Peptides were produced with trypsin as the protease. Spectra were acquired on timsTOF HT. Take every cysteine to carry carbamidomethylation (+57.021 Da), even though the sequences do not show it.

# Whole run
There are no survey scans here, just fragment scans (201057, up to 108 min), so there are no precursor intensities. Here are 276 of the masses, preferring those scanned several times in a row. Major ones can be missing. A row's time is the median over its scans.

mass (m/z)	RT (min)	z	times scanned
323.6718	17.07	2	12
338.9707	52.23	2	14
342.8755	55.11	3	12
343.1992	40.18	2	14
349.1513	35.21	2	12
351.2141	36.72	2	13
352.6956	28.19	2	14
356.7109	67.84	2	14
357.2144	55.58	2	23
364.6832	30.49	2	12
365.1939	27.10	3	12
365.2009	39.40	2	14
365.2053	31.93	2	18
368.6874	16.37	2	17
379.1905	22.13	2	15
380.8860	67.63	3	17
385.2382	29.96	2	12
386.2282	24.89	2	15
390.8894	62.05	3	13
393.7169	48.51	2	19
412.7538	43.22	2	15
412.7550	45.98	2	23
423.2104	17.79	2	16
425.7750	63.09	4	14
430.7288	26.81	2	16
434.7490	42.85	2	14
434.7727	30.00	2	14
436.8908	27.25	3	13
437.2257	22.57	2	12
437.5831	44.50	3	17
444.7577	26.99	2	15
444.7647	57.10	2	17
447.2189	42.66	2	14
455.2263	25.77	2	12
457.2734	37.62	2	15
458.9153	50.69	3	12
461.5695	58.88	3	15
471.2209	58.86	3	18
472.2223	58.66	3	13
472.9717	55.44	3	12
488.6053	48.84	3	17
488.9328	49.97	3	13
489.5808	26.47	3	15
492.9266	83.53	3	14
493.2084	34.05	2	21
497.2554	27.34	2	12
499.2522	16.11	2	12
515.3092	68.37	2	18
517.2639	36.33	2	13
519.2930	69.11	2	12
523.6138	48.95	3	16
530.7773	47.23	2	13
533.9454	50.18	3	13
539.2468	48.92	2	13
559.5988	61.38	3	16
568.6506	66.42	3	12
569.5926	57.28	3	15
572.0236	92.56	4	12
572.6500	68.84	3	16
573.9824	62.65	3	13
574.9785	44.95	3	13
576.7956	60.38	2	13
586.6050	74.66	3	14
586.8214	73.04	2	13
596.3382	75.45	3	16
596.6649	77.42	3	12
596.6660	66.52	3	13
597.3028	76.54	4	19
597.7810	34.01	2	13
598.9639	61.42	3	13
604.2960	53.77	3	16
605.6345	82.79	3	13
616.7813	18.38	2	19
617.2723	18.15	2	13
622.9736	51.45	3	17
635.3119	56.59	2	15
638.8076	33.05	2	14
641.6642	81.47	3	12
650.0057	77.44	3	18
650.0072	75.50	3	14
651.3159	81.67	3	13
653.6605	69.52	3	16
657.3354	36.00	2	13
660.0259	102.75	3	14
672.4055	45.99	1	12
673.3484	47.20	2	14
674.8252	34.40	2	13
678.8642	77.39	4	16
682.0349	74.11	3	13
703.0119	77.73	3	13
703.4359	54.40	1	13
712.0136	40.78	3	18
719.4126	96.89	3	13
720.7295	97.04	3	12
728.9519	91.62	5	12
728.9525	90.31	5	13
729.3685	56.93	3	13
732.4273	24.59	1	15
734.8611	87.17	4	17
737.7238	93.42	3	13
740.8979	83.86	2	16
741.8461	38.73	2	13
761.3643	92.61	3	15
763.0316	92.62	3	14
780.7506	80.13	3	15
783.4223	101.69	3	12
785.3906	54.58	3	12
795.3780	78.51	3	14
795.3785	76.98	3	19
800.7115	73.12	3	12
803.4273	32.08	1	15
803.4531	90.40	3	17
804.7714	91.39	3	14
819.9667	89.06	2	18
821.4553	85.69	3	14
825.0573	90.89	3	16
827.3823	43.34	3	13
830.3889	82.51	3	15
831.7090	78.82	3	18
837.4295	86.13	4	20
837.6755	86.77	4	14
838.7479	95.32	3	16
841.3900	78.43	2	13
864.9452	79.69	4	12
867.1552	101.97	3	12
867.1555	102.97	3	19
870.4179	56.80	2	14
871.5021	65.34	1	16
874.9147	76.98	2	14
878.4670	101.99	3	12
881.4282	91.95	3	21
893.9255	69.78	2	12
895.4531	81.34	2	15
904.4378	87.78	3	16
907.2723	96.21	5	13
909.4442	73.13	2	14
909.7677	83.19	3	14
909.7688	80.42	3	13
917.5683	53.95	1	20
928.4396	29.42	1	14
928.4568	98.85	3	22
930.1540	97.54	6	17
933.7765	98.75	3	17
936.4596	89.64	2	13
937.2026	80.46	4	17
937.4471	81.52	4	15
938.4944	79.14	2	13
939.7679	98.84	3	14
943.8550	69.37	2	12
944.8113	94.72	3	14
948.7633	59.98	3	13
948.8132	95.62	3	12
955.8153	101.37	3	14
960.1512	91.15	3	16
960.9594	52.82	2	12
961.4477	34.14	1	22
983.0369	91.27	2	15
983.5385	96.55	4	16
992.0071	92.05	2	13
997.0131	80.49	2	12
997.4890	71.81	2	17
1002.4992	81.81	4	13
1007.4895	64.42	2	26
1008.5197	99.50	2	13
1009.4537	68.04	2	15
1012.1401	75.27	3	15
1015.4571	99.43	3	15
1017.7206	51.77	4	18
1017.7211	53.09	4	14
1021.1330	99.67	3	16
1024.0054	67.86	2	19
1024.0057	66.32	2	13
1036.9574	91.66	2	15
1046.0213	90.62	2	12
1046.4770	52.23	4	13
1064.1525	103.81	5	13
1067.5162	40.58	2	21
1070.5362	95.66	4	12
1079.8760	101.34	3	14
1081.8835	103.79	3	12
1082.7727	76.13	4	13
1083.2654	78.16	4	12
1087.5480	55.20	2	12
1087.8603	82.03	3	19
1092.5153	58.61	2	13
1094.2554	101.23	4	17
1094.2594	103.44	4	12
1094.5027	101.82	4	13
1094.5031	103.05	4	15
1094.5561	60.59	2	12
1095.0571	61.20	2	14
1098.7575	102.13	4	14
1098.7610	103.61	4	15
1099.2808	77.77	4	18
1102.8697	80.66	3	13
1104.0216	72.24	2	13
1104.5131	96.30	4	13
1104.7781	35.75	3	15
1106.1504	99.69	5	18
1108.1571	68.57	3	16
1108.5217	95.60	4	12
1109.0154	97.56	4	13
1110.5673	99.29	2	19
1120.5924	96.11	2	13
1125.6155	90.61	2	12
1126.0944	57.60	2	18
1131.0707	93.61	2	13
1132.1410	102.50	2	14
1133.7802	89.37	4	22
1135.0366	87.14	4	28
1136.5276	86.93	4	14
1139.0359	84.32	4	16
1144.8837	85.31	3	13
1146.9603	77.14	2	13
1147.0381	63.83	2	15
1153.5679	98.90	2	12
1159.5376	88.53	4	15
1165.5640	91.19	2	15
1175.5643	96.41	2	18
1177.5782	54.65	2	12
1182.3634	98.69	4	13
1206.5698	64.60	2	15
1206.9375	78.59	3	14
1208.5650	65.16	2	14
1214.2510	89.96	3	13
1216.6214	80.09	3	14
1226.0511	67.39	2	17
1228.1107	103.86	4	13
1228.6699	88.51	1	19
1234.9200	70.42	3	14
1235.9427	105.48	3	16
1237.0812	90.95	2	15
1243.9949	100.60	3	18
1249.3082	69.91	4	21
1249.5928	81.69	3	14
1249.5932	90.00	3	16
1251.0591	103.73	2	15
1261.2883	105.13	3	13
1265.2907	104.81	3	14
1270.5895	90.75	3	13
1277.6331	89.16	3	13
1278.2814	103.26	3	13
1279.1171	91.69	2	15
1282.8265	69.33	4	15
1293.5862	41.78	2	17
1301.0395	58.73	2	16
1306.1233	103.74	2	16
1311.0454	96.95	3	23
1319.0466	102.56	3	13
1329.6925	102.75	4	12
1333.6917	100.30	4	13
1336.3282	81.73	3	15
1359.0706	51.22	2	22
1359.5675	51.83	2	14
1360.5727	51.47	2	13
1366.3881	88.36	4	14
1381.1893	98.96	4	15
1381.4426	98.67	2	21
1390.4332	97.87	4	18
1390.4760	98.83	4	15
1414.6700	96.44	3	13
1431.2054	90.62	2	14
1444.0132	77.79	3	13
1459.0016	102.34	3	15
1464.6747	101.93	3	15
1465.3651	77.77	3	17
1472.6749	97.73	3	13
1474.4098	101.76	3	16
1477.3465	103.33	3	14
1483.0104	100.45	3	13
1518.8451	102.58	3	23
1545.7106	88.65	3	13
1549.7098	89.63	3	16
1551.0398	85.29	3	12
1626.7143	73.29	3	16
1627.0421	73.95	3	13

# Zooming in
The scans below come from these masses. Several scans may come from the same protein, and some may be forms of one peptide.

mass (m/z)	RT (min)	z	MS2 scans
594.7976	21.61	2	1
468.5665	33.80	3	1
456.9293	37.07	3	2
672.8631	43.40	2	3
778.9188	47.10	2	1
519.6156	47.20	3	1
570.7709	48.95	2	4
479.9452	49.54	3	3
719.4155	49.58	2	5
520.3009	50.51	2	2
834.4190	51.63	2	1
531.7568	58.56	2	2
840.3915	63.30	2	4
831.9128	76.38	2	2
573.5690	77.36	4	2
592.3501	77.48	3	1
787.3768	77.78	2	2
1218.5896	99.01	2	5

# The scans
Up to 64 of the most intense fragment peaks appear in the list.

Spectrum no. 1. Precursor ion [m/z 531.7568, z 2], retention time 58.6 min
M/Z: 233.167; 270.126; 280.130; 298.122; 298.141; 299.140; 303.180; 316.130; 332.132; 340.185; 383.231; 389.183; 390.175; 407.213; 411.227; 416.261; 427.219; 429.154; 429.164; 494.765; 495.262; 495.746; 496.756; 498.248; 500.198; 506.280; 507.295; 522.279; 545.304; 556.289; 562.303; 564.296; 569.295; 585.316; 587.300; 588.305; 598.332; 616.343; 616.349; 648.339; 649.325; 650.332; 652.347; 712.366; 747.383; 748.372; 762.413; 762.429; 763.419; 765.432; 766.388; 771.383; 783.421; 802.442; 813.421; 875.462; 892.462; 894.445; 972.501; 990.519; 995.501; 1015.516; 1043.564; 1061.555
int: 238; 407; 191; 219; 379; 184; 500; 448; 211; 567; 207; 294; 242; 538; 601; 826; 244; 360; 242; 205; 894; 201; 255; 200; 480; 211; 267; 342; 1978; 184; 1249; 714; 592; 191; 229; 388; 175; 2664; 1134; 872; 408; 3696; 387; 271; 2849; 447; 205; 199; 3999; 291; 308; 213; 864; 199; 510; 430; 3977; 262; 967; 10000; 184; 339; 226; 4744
Peaks accounted for:
- 298.122: b2-H2O
- 303.180: y3
- 316.130: b2
- 416.261: y4
- 429.164: b3-H2O
- 500.198: b4-H2O
- 545.304: y5
- 598.332: y6-H2O
- 616.343: y6
- 747.383: y7
ID: EWMAELGAR
Match confidence: fairly confident, 90%
Next best: n/a

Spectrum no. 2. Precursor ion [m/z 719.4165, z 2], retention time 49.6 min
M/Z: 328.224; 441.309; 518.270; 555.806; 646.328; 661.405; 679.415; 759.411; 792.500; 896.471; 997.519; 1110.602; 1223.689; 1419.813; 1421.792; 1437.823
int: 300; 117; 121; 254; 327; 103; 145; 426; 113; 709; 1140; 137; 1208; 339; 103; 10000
Peaks accounted for:
- 328.224: b3
- 441.309: b4
- 518.270: y4
- 555.806: y9^2
- 646.328: y5
- 661.405: b6-H2O
- 679.415: b6
- 759.411: y6
- 792.500: b7
- 896.471: y7
- 997.519: y8
- 1110.602: y9
- 1223.689: y10
- 1437.823: precursor
ID: TILITHLQQTNR
Match confidence: confident, 99%
Next best: n/a

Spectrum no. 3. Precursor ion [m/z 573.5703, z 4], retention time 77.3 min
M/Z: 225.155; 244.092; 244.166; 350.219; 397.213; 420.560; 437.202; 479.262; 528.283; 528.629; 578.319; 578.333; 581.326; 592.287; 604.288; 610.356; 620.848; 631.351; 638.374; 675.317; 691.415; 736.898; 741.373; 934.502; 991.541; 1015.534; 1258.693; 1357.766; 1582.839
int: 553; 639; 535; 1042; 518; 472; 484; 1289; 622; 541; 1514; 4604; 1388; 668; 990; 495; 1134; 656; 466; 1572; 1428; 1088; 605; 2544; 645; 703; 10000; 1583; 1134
Peaks accounted for:
- 244.092: internal-QD
- 244.166: y2
- 350.219: b3
- 479.262: b4
- 578.333: b5
- 581.326: y10^2
- 620.848: y11-H2O^2
- 691.415: b6
- 736.898: y13^2
- 934.502: b8
- 991.541: y8
- 1258.693: y11
- 1357.766: y12
- 1582.839: y14-H2O
ID: HVIEVLQDVPGISFTHFKPK
Match confidence: confident, 99%
Next best: n/a

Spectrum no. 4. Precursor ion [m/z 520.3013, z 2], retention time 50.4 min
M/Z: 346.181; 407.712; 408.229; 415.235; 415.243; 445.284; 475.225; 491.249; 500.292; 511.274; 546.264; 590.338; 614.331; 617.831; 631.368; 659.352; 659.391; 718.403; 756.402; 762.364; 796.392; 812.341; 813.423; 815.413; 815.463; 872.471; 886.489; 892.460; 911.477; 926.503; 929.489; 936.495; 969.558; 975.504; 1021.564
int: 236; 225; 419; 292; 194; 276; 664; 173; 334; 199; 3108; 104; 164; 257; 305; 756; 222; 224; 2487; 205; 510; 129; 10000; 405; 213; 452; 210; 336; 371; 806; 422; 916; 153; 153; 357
Peaks accounted for:
- 346.181: y3
- 475.225: y4
- 546.264: y5
- 659.352: y6
- 756.402: y7
- 796.392: y8-NH3
- 813.423: y8
- 926.503: y9
ID: LIGPLAEGNR
Match confidence: confident, 99%
Next best: n/a

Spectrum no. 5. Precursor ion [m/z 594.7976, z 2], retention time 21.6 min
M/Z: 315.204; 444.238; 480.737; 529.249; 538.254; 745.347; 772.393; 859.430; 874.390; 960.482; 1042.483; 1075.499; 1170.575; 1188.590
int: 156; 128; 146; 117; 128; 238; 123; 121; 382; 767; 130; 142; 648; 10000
Peaks accounted for:
- 315.204: y3
- 444.238: y4
- 480.737: y9^2
- 529.249: y10-H2O^2
- 538.254: y10^2
- 745.347: b7
- 772.393: y7
- 859.430: y8
- 874.390: b8
- 960.482: y9
- 1042.483: b10
- 1075.499: y10
- 1188.590: precursor
ID: IDTSGRDEPAK
Match confidence: confident, 99%
Next best: n/a

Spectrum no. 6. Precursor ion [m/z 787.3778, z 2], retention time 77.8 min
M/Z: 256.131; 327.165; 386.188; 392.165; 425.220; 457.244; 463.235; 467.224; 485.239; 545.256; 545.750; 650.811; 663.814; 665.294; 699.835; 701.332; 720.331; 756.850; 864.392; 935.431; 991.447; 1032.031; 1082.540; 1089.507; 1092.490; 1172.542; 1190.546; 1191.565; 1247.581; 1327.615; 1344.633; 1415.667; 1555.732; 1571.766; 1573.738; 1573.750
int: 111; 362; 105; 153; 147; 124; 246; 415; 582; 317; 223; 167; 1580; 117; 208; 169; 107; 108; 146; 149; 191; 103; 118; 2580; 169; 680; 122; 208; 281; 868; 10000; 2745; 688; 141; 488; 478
Peaks accounted for:
- 256.131: internal-PGT
- 327.165: b4
- 425.220: y3
- 467.224: b6-H2O
- 485.239: b6
- 545.256: y9^2
- 663.814: y12-H2O^2
- 665.294: internal-PGAYFE
- 699.835: y13-NH3^2
- 701.332: y5
- 864.392: y6
- 935.431: y7
- 1089.507: y9
- 1172.542: y10-H2O
- 1190.546: y10
- 1247.581: y11
- 1327.615: y12-NH3
- 1344.633: y12
- 1415.667: y13
- 1573.738: precursor
ID: SAAPGTPGAYFEMFK
Match confidence: confident, 99%
Next best: n/a

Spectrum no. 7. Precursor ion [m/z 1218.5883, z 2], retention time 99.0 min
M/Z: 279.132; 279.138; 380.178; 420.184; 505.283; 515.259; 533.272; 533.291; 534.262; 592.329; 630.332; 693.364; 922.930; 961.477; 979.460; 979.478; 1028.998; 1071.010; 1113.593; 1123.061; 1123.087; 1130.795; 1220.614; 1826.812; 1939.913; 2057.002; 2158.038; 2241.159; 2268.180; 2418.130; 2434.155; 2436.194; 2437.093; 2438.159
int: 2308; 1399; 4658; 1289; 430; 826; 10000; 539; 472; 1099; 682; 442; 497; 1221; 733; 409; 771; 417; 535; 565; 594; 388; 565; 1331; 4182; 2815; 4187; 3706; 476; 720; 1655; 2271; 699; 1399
Peaks accounted for:
- 279.132: y2
- 380.178: y3
- 420.184: b4
- 515.259: b5-H2O
- 533.272: b5
- 592.329: y5
- 630.332: b6
- 961.477: b9
- 1826.812: b18-H2O
- 1939.913: b19-H2O
- 2057.002: b20
- 2158.038: b21
ID: QSGFLPPSFSSTSDTGFTLVTPY
Match confidence: fairly confident, 90%
Next best: n/a

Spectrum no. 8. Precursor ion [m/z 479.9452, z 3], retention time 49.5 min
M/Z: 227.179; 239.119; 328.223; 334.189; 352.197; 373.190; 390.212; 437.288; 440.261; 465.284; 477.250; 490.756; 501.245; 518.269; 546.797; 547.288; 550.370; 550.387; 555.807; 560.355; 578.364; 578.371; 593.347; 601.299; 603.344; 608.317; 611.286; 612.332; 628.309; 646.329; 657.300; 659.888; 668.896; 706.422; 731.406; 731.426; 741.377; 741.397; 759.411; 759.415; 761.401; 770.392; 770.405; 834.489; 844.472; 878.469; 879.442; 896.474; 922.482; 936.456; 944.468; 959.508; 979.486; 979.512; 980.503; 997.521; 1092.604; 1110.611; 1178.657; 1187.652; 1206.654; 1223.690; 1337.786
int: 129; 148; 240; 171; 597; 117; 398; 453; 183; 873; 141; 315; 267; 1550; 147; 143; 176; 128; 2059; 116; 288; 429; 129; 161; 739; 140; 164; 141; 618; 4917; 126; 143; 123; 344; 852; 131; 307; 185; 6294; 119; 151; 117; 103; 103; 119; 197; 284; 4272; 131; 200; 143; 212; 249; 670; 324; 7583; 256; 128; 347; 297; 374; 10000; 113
The same neutral mass as scan 2, at another charge and at about the same time. Recurring here: scan 2's y4, y5, y6, y7, y8, y9, y9^2 and y10.
Peaks accounted for:
- 227.179: internal-IL
- 328.223: b3
- 334.189: internal-ITH-H2O
- 352.197: internal-ITH
- 373.190: y3-NH3
- 390.212: y3
- 465.284: internal-LITH
- 490.756: y8-NH3^2
- 501.245: y4-NH3
- 518.269: y4
- 546.797: y9-H2O^2
- 547.288: y9-NH3^2
- 555.807: y9^2
- 603.344: y10-H2O^2
- 628.309: y5-H2O
- 646.329: y5
- 659.888: y11-H2O^2
- 668.896: y11^2
- 741.397: y6-H2O
- 759.411: y6
- 878.469: y7-H2O
- 879.442: y7-NH3
- 896.474: y7
- 979.512: y8-H2O
- 980.503: y8-NH3
- 997.521: y8
- 1092.604: y9-H2O
- 1110.611: y9
- 1206.654: y10-NH3
- 1223.690: y10
ID: TILITHLQQTNR
Match confidence: confident, 99%
Next best: n/a

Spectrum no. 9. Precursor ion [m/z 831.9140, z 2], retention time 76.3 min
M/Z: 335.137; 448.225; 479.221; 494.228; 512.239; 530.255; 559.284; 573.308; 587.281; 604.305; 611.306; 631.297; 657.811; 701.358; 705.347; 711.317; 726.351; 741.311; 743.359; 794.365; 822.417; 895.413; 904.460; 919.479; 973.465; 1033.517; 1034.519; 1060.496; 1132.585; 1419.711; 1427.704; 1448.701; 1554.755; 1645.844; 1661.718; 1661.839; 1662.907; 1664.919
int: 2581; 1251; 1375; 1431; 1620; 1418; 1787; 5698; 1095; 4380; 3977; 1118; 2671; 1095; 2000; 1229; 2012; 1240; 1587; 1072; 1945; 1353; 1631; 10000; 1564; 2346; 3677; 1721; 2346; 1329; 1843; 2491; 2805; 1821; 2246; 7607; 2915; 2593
Peaks accounted for:
- 512.239: b5-H2O
- 530.255: b5
- 611.306: b6-H2O
- 701.358: y12-H2O^2
- 743.359: b7
- 822.417: y6
- 919.479: y7
- 1033.517: y8
- 1034.519: y8 M+1
- 1132.585: y9
- 1419.711: y12
- 1661.839: precursor
ID: ELTADVNPTFNWVR isolated at M+1
Match confidence: leaning, 80%
Next best: n/a

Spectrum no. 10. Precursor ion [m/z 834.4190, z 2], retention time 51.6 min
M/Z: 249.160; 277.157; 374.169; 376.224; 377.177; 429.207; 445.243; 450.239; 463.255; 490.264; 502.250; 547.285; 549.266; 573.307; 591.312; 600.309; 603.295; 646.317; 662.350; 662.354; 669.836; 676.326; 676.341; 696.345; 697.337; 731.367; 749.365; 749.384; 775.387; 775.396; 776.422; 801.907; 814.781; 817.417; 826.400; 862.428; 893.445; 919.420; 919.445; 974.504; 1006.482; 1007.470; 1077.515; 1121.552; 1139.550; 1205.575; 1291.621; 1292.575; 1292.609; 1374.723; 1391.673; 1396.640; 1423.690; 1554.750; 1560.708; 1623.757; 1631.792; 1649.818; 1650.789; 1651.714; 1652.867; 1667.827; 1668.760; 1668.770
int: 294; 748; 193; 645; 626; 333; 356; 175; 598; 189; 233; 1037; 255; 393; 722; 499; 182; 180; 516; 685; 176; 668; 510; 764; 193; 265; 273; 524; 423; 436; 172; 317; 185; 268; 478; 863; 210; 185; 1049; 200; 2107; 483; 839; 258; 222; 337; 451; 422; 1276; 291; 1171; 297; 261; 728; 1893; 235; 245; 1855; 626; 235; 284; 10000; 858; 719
Peaks accounted for:
- 249.160: a2
- 277.157: b2
- 374.169: internal-SQAS
- 376.224: b3
- 377.177: y3
- 445.243: b4-H2O
- 463.255: b4
- 490.264: y4
- 547.285: y5
- 573.307: b5-H2O
- 591.312: b5
- 603.295: y12^2
- 662.350: b6
- 676.326: y6
- 696.345: y14^2
- 731.367: b7-H2O
- 749.384: b7
- 775.396: y7
- 862.428: y8
- 893.445: b9
- 919.445: y9
- 974.504: b10-H2O
- 1006.482: y10
- 1077.515: y11
- 1121.552: b11
- 1205.575: y12
- 1292.609: y13
- 1391.673: y14
- 1554.750: y15
- 1667.827: precursor
ID: IYVSQASGSVEGLDSR
Match confidence: confident, 99%
Next best: n/a

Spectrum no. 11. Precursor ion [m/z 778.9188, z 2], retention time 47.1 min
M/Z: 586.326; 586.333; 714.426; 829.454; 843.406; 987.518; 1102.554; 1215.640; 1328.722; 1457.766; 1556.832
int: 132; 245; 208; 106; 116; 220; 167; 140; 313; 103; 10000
Peaks accounted for:
- 586.333: y6
- 714.426: y7
- 829.454: y8
- 843.406: b8
- 987.518: y10
- 1102.554: y11
- 1215.640: y12
- 1328.722: y13
- 1457.766: y14
- 1556.832: precursor
ID: VELIDSADKPGVTGR
Match confidence: fairly confident, 90%
Next best: n/a

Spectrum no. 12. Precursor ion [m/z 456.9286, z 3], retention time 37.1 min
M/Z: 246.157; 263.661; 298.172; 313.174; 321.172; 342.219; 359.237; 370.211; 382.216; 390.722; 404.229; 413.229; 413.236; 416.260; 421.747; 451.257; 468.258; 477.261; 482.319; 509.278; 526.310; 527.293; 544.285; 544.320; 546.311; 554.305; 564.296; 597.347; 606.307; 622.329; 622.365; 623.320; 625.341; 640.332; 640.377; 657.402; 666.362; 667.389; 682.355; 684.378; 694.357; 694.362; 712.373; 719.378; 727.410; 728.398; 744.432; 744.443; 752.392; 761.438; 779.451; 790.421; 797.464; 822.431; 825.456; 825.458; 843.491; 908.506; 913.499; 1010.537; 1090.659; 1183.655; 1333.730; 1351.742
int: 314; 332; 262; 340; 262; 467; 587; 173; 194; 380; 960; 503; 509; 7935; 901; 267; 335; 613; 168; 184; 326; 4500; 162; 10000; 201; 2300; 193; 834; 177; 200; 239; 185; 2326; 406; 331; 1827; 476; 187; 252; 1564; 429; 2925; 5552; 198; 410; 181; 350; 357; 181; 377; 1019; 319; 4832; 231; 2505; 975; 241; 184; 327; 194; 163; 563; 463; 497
Peaks accounted for:
- 246.157: y2
- 313.174: b6^2
- 342.219: b3
- 359.237: y3
- 370.211: internal-QGLA
- 404.229: b8-H2O^2
- 413.229: b8^2
- 416.260: y4
- 451.257: precursor-NH3^3
- 468.258: b9-H2O^2
- 477.261: b9^2
- 526.310: a5
- 527.293: y5-NH3
- 544.320: y5
- 554.305: b5
- 597.347: a6
- 625.341: b6
- 640.377: y6-NH3
- 657.402: y6
- 684.378: a7
- 694.362: b7-H2O
- 712.373: b7
- 727.410: y7-NH3
- 744.432: y7
- 797.464: y8-H2O
- 825.458: b8
- 1010.537: b10
- 1183.655: y11
ID: GKRPDASLQGLAR
Match confidence: confident, 99%
Next best: n/a

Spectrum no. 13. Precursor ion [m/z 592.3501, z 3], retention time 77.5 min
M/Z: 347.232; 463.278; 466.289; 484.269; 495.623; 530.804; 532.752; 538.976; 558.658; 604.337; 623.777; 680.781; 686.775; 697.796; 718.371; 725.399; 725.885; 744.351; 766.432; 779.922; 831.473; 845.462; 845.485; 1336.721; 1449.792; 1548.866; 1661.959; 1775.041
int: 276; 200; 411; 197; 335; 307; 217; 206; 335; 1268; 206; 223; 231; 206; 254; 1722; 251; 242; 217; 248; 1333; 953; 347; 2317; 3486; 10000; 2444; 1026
Peaks accounted for:
- 347.232: y3
- 530.804: y10^2
- 604.337: y11^2
- 725.399: y13^2
- 766.432: y14-NH3^2
- 831.473: y15^2
- 845.462: y8
- 1336.721: y12
- 1449.792: y13
- 1548.866: y14
- 1661.959: y15
- 1775.041: precursor
ID: LLVLEFSKPSSNLLSK
Match confidence: confident, 99%
Next best: n/a

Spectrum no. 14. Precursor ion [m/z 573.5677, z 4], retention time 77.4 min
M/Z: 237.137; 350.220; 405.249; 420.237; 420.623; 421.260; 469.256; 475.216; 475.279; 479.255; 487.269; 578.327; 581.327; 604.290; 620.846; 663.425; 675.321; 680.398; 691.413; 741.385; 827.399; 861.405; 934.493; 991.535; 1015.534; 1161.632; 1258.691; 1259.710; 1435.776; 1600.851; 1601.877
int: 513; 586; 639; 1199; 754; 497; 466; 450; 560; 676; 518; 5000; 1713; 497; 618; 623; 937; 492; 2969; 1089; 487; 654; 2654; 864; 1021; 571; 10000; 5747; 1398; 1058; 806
The same precursor as scan 3 and at about the same time. The peaks in common include that scan's b3, b4, b5, b6, b8, y8, y10^2 and y11.
Peaks accounted for:
- 237.137: b2
- 350.220: b3
- 420.237: y11^3
- 479.255: b4
- 487.269: y8-H2O^2
- 578.327: b5
- 581.327: y10^2
- 620.846: y11-H2O^2
- 691.413: b6
- 934.493: b8
- 991.535: y8
- 1015.534: b18-H2O^2
- 1161.632: y10
- 1258.691: y11
- 1600.851: y14
ID: HVIEVLQDVPGISFTHFKPK
Match confidence: fairly confident, 90%
Next best: n/a

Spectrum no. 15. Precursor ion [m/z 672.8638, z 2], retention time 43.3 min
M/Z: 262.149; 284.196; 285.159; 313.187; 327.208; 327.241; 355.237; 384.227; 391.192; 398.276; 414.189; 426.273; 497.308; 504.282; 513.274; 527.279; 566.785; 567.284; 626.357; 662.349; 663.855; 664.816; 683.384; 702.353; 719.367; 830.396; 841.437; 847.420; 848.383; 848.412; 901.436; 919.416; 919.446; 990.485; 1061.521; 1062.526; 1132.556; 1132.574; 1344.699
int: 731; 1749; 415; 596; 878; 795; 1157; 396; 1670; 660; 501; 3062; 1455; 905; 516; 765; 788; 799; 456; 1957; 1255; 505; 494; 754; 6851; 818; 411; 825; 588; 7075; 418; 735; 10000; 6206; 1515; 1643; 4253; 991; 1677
Peaks accounted for:
- 262.149: y2
- 284.196: b3
- 313.187: internal-VAAA
- 327.241: a4
- 355.237: b4
- 391.192: y3
- 398.276: a5
- 426.273: b5
- 497.308: b6
- 504.282: y4
- 566.785: y12^2
- 567.284: y12^2 M+1
- 626.357: b7
- 662.349: y6
- 663.855: precursor-H2O^2
- 683.384: b8
- 702.353: y7-NH3
- 719.367: y7
- 830.396: y8-H2O
- 841.437: b10
- 848.412: y8
- 901.436: y9-H2O
- 919.446: y9
- 990.485: y10
- 1061.521: y11
- 1062.526: y11 M+1
- 1132.556: y12
ID: LVAAAAEGGTLESR
Match confidence: confident, 99%
Next best: n/a

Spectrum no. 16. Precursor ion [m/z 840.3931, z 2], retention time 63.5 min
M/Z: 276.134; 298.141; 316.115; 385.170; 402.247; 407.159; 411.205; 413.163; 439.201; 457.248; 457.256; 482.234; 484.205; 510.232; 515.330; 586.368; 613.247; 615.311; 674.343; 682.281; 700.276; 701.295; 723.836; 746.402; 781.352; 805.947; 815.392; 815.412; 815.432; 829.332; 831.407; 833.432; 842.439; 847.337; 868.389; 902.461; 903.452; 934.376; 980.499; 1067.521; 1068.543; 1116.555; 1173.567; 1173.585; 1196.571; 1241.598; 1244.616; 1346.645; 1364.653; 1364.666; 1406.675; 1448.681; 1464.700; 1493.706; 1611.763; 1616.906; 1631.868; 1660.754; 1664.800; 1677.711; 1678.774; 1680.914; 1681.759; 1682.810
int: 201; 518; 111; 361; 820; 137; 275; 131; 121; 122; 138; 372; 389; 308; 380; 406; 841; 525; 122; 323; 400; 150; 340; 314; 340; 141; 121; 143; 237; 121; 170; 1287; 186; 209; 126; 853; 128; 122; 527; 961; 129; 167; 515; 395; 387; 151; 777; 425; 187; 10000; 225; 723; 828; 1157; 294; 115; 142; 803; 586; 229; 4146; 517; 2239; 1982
Peaks accounted for:
- 298.141: internal-AEP
- 316.115: b3
- 385.170: a4
- 402.247: y3
- 413.163: b4
- 482.234: y8-NH3^2
- 484.205: b5
- 515.330: y4
- 586.368: y5
- 613.247: b6
- 700.276: b7
- 746.402: y6
- 815.412: y7-H2O
- 829.332: b8-H2O
- 833.432: y7
- 847.337: b8
- 934.376: b9
- 980.499: y8
- 1067.521: y9
- 1196.571: y10
- 1346.645: y12-H2O
- 1364.666: y12
- 1493.706: y13
ID: DAEPAESFSCAIQVR
Match confidence: confident, 99%
Next best: n/a

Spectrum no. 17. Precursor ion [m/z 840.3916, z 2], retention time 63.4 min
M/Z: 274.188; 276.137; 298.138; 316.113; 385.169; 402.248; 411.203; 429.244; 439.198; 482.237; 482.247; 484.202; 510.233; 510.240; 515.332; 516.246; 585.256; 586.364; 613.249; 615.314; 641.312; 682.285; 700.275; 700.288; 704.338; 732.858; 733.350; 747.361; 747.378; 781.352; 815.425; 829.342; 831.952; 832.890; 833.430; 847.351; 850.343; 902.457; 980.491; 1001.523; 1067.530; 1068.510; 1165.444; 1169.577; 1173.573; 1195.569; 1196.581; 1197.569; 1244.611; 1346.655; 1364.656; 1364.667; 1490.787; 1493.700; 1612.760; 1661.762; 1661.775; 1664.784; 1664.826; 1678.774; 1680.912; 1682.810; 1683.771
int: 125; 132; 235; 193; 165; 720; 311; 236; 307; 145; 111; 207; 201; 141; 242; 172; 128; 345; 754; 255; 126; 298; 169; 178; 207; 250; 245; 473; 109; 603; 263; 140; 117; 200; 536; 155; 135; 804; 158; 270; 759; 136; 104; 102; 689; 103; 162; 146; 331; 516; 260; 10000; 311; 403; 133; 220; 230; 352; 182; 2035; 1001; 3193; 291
The same precursor as scan 16 and at about the same time. The peaks in common include that scan's y4, y5, y7, y8, y9, y10, y12 and y13.
Peaks accounted for:
- 274.188: y2
- 298.138: internal-AEP
- 316.113: b3
- 385.169: internal-PAES
- 402.248: y3
- 482.237: y8-NH3^2
- 484.202: b5
- 515.332: y4
- 585.256: a6
- 586.364: y5
- 613.249: b6
- 700.275: b7
- 747.361: y13^2
- 815.425: y7-H2O
- 829.342: b8-H2O
- 833.430: y7
- 847.351: b8
- 980.491: y8
- 1067.530: y9
- 1165.444: b11
- 1196.581: y10
- 1346.655: y12-H2O
- 1364.667: y12
- 1493.700: y13
ID: DAEPAESFSCAIQVR
Match confidence: confident, 99%
Next best: n/a

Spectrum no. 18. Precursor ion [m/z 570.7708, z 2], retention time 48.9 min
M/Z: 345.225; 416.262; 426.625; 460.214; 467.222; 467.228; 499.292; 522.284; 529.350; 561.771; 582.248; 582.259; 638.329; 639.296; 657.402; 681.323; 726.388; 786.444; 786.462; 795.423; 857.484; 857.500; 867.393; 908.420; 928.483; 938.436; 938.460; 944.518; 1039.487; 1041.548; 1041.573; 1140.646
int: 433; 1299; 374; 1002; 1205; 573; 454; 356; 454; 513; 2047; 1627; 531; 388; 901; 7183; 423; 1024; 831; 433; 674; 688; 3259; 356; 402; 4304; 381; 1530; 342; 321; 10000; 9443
Peaks accounted for:
- 460.214: b4
- 467.222: y3
- 561.771: precursor-H2O^2
- 582.248: y4
- 681.323: y5
- 867.393: y6
- 938.436: y7
- 1039.487: y8
ID: TTAWVDYER
Match confidence: confident, 99%
Next best: n/a
Likely also present: VPSAEQIAAVR, 2+, precursor 570.82. Ions: y3 345.225, y4 416.262, y6 657.402, y7 786.444, y8 857.484

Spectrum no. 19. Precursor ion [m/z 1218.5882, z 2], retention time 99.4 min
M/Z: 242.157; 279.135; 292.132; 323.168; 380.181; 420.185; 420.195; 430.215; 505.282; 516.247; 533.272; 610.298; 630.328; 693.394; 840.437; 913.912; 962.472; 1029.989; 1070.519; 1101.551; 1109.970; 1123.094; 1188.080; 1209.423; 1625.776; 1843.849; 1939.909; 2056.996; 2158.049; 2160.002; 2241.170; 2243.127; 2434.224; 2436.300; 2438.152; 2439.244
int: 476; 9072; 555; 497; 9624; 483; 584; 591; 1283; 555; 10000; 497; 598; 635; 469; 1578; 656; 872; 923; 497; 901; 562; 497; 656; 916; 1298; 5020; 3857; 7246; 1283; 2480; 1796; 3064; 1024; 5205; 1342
Same precursor as scan 7 and at about the same time. Recurring here: that scan's b4, b5, b6, b20, b21, y2 and y3.
Peaks accounted for:
- 279.135: y2
- 292.132: internal-SGF
- 380.181: y3
- 420.185: b4
- 505.282: a5
- 516.247: b5-NH3
- 533.272: b5
- 630.328: b6
- 693.394: y6
- 840.437: y7
- 1939.909: b19-H2O
- 2056.996: b20
- 2158.049: b21
ID: QSGFLPPSFSSTSDTGFTLVTPY
Match confidence: fairly confident, 90%
Next best: n/a

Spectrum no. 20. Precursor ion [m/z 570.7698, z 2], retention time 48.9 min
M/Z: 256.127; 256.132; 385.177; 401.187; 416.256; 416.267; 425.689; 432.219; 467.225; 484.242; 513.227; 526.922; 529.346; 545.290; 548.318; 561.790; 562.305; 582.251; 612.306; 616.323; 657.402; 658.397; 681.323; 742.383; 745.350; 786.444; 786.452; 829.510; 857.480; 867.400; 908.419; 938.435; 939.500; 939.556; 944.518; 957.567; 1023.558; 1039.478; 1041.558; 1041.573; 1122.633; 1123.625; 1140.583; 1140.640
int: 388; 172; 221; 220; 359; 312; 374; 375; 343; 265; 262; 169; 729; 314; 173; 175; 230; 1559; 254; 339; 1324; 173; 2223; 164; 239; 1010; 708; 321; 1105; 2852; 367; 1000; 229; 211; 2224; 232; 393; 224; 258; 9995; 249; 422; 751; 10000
The same precursor as scan 18 and at about the same time. The peaks in common include scan 18's y3, y4, y5, y6, y7 and y8.
Peaks accounted for:
- 256.127: b3-H2O
- 425.689: y6-NH3^2
- 467.225: y3
- 582.251: y4
- 681.323: y5
- 867.400: y6
- 938.435: y7
- 1039.478: y8
ID: TTAWVDYER
Match confidence: confident, 99%
Next best: n/a
Likely also present: VPSAEQIAAVR, 2+, precursor 570.82. Ions: b5 484.242, y5 529.346, y6 657.402, y7 786.444, y8 857.480, y9 944.518, y10 1041.573

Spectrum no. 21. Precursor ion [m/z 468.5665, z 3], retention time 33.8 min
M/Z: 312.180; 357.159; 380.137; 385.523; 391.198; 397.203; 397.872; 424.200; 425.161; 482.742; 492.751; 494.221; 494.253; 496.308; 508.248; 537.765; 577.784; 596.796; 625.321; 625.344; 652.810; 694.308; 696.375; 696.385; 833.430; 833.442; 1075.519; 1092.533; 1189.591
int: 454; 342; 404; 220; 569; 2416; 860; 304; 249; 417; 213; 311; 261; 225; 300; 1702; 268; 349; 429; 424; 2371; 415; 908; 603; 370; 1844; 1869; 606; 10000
Peaks accounted for:
- 312.180: y2
- 357.159: internal-PQM
- 397.203: y10^3
- 482.742: y8^2
- 494.221: internal-PQMH
- 496.308: y4
- 537.765: b10-H2O^2
- 625.344: y5
- 652.810: y11^2
- 696.375: y6
- 833.442: y7
- 1075.519: y9-NH3
- 1092.533: b10
- 1189.591: y10
ID: VDPQMHAEALHR
Match confidence: confident, 99%
Next best: n/a

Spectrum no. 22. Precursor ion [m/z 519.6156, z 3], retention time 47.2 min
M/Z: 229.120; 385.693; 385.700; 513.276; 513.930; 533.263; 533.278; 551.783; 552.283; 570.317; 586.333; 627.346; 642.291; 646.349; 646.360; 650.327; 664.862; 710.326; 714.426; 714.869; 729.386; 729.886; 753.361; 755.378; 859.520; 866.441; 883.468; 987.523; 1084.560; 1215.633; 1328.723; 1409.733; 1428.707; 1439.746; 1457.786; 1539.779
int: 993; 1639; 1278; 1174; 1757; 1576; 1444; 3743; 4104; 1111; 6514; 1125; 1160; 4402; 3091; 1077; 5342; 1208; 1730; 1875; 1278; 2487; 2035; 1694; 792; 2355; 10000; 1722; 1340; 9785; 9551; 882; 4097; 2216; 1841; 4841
The same neutral mass as scan 11, in a different charge state and at about the same time. Recurring here: scan 11's y6, y7, y10, y12, y13 and y14.
Peaks accounted for:
- 229.120: b2
- 513.930: precursor-NH3^3
- 551.783: y11^2
- 552.283: y11^2 M+1
- 570.317: b5
- 586.333: y6
- 664.862: y13^2
- 714.426: y7
- 729.386: y14^2
- 883.468: y9-NH3
- 987.523: y10
- 1084.560: y11-H2O
- 1215.633: y12
- 1328.723: y13
- 1439.746: y14-H2O
- 1457.786: y14
ID: VELIDSADKPGVTGR
Match confidence: confident, 99%
Next best: n/a

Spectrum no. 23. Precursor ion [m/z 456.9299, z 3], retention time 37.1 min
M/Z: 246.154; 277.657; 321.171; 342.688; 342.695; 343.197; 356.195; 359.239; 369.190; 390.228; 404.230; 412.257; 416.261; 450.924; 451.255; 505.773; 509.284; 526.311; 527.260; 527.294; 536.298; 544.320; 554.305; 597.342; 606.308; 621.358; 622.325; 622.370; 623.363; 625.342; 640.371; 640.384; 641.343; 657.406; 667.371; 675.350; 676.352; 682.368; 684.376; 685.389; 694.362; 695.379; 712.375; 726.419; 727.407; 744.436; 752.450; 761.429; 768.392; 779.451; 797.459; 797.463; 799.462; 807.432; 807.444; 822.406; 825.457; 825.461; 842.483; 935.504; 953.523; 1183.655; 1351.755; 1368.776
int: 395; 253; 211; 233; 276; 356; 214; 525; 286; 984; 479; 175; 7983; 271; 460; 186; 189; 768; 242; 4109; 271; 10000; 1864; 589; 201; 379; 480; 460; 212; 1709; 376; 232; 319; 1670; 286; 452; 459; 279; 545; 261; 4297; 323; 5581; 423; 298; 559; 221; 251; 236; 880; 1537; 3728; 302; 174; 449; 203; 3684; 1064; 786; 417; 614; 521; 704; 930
The same precursor as scan 12 and at about the same time. Recurring here: that scan's b8, y2, y3, y4, y5, y6, y7 and y11.
Peaks accounted for:
- 246.154: y2
- 277.657: b5^2
- 359.239: y3
- 369.190: internal-RPD
- 404.230: b8-H2O^2
- 412.257: internal-LQGL
- 416.261: y4
- 450.924: precursor-H2O^3
- 451.255: precursor-NH3^3
- 505.773: b10^2
- 526.311: a5
- 527.294: y5-NH3
- 536.298: b5-H2O
- 544.320: y5
- 554.305: b5
- 625.342: b6
- 640.384: y6-NH3
- 657.406: y6
- 684.376: a7
- 694.362: b7-H2O
- 712.375: b7
- 726.419: y7-H2O
- 727.407: y7-NH3
- 744.436: y7
- 797.463: y8-H2O
- 807.444: b8-H2O
- 825.457: b8
- 935.504: b9-H2O
- 953.523: b9
- 1183.655: y11
- 1368.776: precursor
ID: GKRPDASLQGLAR
Match confidence: confident, 99%
Next best: n/a

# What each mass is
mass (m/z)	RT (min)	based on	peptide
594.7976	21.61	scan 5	IDTSGRDEPAK
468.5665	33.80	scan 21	VDPQMHAEALHR
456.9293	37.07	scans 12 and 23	GKRPDASLQGLAR
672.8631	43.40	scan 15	LVAAAAEGGTLESR
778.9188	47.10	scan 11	VELIDSADKPGVTGR
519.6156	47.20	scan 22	VELIDSADKPGVTGR
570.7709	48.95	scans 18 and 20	TTAWVDYER
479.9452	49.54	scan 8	TILITHLQQTNR
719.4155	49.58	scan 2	TILITHLQQTNR
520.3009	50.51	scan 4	LIGPLAEGNR
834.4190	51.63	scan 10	IYVSQASGSVEGLDSR
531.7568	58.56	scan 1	EWMAELGAR
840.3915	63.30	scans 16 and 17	DAEPAESFSCAIQVR
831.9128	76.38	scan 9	ELTADVNPTFNWVR isolated at M+1 (uncertain)
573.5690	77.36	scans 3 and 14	HVIEVLQDVPGISFTHFKPK
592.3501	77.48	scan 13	LLVLEFSKPSSNLLSK
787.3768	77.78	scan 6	SAAPGTPGAYFEMFK
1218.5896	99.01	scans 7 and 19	QSGFLPPSFSSTSDTGFTLVTPY